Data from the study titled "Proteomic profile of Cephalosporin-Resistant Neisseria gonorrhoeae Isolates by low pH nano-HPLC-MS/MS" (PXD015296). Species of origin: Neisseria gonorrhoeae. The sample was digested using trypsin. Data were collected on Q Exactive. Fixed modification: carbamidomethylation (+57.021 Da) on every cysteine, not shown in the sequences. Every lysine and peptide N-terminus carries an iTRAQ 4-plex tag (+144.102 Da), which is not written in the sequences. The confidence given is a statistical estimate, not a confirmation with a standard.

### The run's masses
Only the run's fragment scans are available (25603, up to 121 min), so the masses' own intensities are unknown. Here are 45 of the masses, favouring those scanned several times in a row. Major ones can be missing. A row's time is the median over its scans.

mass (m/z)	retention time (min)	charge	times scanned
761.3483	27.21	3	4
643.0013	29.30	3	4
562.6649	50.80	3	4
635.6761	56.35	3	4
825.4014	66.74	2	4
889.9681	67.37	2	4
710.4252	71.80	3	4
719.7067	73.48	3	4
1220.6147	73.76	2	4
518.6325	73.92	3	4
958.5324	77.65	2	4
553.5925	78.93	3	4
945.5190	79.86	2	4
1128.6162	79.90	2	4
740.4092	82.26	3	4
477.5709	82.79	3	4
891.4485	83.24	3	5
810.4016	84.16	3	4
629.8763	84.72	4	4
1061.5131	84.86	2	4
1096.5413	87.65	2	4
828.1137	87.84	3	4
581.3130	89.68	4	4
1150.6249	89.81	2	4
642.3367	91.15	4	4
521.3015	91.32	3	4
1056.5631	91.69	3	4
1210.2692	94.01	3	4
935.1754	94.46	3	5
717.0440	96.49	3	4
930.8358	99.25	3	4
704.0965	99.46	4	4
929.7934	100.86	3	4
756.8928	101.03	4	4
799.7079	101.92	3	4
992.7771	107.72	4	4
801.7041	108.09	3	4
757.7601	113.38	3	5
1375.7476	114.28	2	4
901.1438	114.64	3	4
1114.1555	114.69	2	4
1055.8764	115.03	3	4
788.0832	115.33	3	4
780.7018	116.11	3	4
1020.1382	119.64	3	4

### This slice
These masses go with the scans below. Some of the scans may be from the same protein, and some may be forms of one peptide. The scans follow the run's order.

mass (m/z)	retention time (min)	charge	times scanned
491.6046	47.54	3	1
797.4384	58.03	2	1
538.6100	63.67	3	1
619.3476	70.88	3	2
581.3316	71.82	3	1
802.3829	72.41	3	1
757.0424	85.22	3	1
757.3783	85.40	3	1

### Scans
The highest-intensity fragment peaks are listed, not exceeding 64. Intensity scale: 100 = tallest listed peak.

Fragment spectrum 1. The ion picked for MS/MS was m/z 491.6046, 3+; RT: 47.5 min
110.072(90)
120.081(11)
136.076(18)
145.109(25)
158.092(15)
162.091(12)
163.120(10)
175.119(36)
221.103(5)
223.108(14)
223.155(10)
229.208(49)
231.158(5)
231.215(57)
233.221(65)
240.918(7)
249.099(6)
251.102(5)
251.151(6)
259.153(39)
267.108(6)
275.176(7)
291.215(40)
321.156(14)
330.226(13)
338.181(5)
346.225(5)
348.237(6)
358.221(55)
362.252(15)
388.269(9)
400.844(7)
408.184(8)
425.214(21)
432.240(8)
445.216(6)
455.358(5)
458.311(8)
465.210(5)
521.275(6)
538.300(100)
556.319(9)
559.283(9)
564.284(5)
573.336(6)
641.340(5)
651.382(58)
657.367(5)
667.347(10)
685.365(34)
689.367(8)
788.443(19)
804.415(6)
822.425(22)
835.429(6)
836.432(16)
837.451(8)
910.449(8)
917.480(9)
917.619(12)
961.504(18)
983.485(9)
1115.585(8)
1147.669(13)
Putative peptide: NVPTEHILSYR
Confidence: near certain, 99%
Fragment ions: 538.300 y4 | 110.072 imm H | 651.382 y5 | 358.221 b2 | 259.153 b1 | 175.119 y1 | 685.365 b5 | 145.109 intact tag | 822.425 b6 | 425.214 y3 | 788.443 y6 | 136.076 imm Y | 158.092 y1-NH3 | 223.108 int. SY-CO | 321.156 y2-NH3 | 330.226 a2 | 667.347 b5-H2O | 223.155 int. HI-CO | 917.480 y7 | 556.319 b4 | 1115.585 y9 | 408.184 y3-NH3 | 249.099 int. EH-H2O | 804.415 b6-H2O | 267.108 int. EH | 521.275 y4-NH3 | 251.151 int. HI | 231.158 a1 | 465.210 int. PTEH | 338.181 y2 | 251.102 int. SY | 641.340 b10-NH3²⁺ | 657.367 a5

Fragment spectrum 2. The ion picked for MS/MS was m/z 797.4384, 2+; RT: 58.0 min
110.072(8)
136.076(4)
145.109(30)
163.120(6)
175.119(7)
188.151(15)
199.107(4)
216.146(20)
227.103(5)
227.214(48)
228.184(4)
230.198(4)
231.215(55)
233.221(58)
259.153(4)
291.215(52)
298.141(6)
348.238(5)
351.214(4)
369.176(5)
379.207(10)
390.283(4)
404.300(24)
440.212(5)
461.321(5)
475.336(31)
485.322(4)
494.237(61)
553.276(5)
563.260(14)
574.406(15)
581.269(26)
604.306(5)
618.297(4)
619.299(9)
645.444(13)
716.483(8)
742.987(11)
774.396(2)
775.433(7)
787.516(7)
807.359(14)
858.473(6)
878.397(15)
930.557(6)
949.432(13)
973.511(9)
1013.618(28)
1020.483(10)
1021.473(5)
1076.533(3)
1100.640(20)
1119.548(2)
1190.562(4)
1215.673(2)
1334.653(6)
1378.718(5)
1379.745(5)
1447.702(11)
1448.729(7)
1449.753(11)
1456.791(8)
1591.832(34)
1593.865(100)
Putative peptide: AYDSPEAAAVALK
Confidence: near certain, 99%
Fragment ions: 1593.865 precursor | 494.237 b3 | 291.215 y1 | 475.336 y3 | 145.109 intact tag | 1013.618 y9 | 581.269 b4 | 404.300 y2 | 1100.640 y10 | 216.146 b1 | 878.397 b7 | 574.406 y4 | 188.151 a1 | 563.260 b4-H2O | 807.359 b6 | 645.444 y5 | 949.432 b8 | 1020.483 b9 | 379.207 b2 | 716.483 y6 | 787.516 y7 | 298.141 int. PEA | 1378.718 y12 | 369.176 int. PEAA | 227.103 int. PE | 440.212 int. PEAAA | 553.276 a4 | 1190.562 b11 | 351.214 a2 | 136.076 imm Y | 199.107 int. PE-CO | 1215.673 y11 | 1119.548 b10

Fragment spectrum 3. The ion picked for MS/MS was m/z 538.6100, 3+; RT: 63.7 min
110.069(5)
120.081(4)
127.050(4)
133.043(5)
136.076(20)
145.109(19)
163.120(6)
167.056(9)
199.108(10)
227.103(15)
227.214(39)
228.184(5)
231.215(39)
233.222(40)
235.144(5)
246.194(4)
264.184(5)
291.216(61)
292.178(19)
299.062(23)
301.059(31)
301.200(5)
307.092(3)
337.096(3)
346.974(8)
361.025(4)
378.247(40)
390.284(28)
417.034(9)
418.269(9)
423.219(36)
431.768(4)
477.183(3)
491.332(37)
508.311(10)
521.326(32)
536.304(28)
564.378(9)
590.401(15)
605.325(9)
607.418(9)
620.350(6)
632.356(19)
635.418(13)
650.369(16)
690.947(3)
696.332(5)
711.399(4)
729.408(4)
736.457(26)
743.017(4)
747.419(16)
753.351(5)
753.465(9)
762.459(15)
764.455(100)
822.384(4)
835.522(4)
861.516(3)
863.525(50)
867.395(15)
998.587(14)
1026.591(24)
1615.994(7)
Putative peptide: FMICGNPEMVK
Confidence: near certain, 99%
Fragment ions: 291.216 y1 | 423.219 b2 | 521.326 y3 | 536.304 b3 | 390.284 y2 | 632.356 y4-H2O | 292.178 b1 | 145.109 intact tag | 650.369 y4 | 747.419 y5 | 867.395 b6 | 508.311 a3 | 264.184 a1 | 696.332 b4 | 133.043 imm C(cam) | 753.351 b5 | 729.408 y5-H2O | 120.081 imm F
Likely interfering peptide: FKAEVYVLSK, charge 3, m/z 539.33; its peaks: 378.247 y2 | 491.332 y3 | 564.378 b2 | 590.401 y4 | 753.465 y5 | 764.455 b4 | 863.525 b5 | 1026.591 b6

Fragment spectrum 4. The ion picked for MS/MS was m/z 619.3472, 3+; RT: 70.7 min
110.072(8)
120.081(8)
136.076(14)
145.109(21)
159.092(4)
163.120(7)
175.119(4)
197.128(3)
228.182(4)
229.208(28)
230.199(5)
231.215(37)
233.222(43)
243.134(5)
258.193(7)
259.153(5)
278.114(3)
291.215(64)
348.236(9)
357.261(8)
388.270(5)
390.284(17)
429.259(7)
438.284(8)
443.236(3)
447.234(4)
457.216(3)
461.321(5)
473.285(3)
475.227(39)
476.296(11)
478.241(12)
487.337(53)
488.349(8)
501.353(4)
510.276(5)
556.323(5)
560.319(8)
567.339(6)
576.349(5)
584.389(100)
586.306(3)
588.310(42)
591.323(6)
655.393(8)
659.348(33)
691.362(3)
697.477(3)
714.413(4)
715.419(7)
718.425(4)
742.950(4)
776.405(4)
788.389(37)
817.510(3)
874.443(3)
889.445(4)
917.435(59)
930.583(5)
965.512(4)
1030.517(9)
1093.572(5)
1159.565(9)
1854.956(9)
Putative peptide: NSEIAEELELPPVK
Confidence: near certain, 99%
Fragment ions: 584.389 y4 | 291.215 y1 | 917.435 b7 | 487.337 y3 | 588.310 b4 | 475.227 b3 | 788.389 b6 | 659.348 b5 | 145.109 intact tag | 390.284 y2 | 1159.565 b9 | 1030.517 b8 | 560.319 a4 | 259.153 b1 | 243.134 int. EI | 447.234 a3 | 197.128 int. PV | 697.477 y5 | 457.216 b3-H2O

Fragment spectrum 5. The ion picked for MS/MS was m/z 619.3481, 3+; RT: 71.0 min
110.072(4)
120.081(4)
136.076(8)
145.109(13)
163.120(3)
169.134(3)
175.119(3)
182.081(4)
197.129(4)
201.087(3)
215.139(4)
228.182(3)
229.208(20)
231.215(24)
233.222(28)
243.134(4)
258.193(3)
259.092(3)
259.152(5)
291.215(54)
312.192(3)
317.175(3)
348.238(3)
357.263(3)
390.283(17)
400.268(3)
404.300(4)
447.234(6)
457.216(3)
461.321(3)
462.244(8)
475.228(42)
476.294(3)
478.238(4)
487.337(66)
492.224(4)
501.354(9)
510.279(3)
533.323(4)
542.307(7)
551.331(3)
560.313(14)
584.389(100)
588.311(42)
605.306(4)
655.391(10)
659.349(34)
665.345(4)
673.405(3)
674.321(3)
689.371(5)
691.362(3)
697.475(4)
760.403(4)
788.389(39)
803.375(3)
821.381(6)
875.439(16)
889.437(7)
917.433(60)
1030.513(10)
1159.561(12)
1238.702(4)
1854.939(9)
Same precursor as scan 4 and at about the same time. Shared peaks include that scan's b7, b8, b9, y1, y2, y3, y4 and y5.
Putative peptide: NSEIAEELELPPVK
Confidence: near certain, 99%
Fragment ions: 584.389 y4 | 487.337 y3 | 917.433 b7 | 291.215 y1 | 588.311 b4 | 475.228 b3 | 788.389 b6 | 659.349 b5 | 390.283 y2 | 560.313 a4 | 145.109 intact tag | 1159.561 b9 | 1030.513 b8 | 889.437 a7 | 447.234 a3 | 259.152 b1 | 215.139 int. EI-CO | 243.134 int. EI | 697.475 y5 | 197.129 int. PV | 259.092 int. EE | 201.087 int. AE | 169.134 int. PV-CO | 457.216 b3-H2O

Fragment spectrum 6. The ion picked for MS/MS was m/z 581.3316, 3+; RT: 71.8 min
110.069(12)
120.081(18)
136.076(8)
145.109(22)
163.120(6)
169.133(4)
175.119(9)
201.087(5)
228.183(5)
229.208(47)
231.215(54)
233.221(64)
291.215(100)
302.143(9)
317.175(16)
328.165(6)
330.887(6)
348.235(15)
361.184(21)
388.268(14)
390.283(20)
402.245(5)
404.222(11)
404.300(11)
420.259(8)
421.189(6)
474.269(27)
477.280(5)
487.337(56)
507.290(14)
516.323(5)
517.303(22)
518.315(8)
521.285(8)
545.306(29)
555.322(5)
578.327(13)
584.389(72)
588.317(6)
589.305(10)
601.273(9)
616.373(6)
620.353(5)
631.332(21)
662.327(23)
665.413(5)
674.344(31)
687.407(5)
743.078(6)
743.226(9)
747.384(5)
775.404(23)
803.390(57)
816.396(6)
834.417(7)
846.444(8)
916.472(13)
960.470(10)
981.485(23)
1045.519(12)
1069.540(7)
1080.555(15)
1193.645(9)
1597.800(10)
Relative to scan 4, the neutral mass is about 114.05 Da lighter. Recurring here: scan 4's y1, y2, y3 and y4. Moved by the same mass: scan 4's b3 to 361.184 (b2 here), b4 to 474.269 (b3 here), b5 to 545.306 (b4 here), b6 to 674.344 (b5 here), b7 to 803.390 (b6 here).
Putative peptide: SEIAEELELPPVK
Confidence: near certain, 99%
Fragment ions: 291.215 y1 | 584.389 y4 | 803.390 b6 | 487.337 y3 | 674.344 b5 | 545.306 b4 | 474.269 b3 | 145.109 intact tag | 361.184 b2 | 390.283 y2 | 916.472 b7 | 1045.519 b8

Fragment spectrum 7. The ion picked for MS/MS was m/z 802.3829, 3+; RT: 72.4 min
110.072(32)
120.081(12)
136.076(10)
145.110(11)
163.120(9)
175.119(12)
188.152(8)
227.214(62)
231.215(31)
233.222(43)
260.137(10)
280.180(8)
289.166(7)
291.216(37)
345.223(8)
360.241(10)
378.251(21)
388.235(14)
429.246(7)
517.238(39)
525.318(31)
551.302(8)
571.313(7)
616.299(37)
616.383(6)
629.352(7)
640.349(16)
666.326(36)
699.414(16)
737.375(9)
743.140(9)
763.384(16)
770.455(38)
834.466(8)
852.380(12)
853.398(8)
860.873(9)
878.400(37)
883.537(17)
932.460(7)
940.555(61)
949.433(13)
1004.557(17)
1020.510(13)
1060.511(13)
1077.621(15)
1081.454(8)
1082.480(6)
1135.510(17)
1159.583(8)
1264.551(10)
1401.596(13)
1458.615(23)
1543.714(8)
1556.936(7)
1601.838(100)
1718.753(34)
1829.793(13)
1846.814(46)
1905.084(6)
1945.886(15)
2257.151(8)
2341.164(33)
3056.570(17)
Putative peptide: DQEVFDAADEHGIAM[Oxidation]AVTGIR
Confidence: very likely, 90%
Fragment ions: 940.555 y10-CH4SO | 517.238 b3 | 770.455 y8-CH4SO | 878.400 b6 | 616.299 b4 | 110.072 imm H | 1458.615 b12 | 883.537 y9-CH4SO | 1135.510 b9 | 1004.557 y10 | 699.414 y7-CH4SO | 763.384 b5 | 1077.621 y11-CH4SO | 949.433 b7 | 1401.596 b11 | 175.119 y1 | 120.081 imm F | 145.110 intact tag | 260.137 b1 | 1264.551 b10 | 345.223 y3 | 834.466 y8 | 429.246 y4-NH3 | 571.313 y11²⁺ | 616.383 y6

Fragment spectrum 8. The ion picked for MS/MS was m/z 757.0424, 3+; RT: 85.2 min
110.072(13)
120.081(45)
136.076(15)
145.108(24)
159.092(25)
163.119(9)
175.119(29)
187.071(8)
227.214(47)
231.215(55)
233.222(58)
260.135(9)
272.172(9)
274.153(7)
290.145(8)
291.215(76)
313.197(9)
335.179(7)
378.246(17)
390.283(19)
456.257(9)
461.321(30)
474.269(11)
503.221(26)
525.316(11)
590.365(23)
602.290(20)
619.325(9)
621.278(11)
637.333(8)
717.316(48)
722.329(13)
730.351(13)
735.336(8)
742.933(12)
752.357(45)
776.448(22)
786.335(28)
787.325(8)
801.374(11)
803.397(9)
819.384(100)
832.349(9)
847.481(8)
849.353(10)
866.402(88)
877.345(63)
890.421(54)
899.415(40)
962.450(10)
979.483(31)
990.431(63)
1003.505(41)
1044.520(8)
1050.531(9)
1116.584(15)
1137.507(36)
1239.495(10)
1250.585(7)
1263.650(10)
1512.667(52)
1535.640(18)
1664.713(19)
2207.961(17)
Putative peptide: ELSYN[Deamidated]NIADADAAWEAVK
Confidence: near certain, 98%
Fragment ions: 866.402 b6 | 291.215 y1 | 752.357 b5 | 979.483 b7 | 461.321 y3 | 159.092 imm W | 145.108 intact tag | 590.365 y4 | 776.448 y5 | 390.283 y2 | 136.076 imm Y | 474.269 b3 | 1050.531 b8 | 619.325 b4-H2O | 456.257 b3-H2O | 847.481 y6 | 735.336 b5-NH3 | 637.333 b4 | 274.153 b1

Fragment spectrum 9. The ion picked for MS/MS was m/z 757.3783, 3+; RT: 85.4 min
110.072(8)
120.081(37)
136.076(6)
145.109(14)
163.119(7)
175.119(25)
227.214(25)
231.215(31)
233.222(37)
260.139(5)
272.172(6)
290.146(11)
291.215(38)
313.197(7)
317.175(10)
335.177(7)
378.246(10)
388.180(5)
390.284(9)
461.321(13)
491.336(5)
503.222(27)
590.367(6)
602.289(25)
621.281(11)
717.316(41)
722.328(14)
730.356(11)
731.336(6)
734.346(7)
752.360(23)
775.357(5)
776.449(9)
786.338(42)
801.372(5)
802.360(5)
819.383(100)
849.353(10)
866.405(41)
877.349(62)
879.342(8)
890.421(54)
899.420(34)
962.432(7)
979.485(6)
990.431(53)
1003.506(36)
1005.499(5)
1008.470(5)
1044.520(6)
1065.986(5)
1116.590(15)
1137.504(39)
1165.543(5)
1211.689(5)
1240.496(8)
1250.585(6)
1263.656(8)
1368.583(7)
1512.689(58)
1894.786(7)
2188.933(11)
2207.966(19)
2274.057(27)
Putative peptide: ELSYN[Deamidated]NIADADAAWEAVK via the M+1 peak
Confidence: toss-up, 45%
Fragment ions: 866.405 b6 | 291.215 y1 | 752.360 b5 | 145.109 intact tag | 461.321 y3 | 390.284 y2 | 776.449 y5 | 734.346 b5-H2O | 590.367 y4 | 979.485 b7 | 136.076 imm Y | 1165.543 b9

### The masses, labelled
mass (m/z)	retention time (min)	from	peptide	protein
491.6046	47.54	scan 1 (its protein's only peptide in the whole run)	NVPTEHILSYR	Uncharacterized protein (A0A378VZM1) (rests on one peptide)
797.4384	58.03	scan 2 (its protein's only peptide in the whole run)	AYDSPEAAAVALK	Thiol:disulfide interchange protein (A0AAX2C220) (rests on one peptide)
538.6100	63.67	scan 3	FMICGNPEMVK	ferredoxin--NADP(+) reductase (A0A1D3H502)
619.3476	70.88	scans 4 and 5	NSEIAEELELPPVK	iscU
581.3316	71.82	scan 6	SEIAEELELPPVK	iscU
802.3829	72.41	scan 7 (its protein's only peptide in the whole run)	DQEVFDAADEHGIAM[Oxidation]AVTGIR	purH (rests on one peptide)
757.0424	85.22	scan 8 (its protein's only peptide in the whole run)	ELSYN[Deamidated]NIADADAAWEAVK	purH (rests on one peptide)
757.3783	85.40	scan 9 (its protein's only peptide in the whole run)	ELSYN[Deamidated]NIADADAAWEAVK via the M+1 peak (only a guess)	purH, if the peptide is right (rests on one peptide)

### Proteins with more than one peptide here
- Scans 4, 5 and 6: 2 peptides of Iron-sulfur cluster assembly scaffold protein IscU (iscU, A0A1D3FNH9). These scans cover residues 90-103 of its 128 residues.
- Scans 7 and 8: 2 peptides of Bifunctional purine biosynthesis protein PurH (purH, Q5F6T1). These scans cover residues 257-274 and 502-522 of its 526 residues. Scan 9 may belong here too.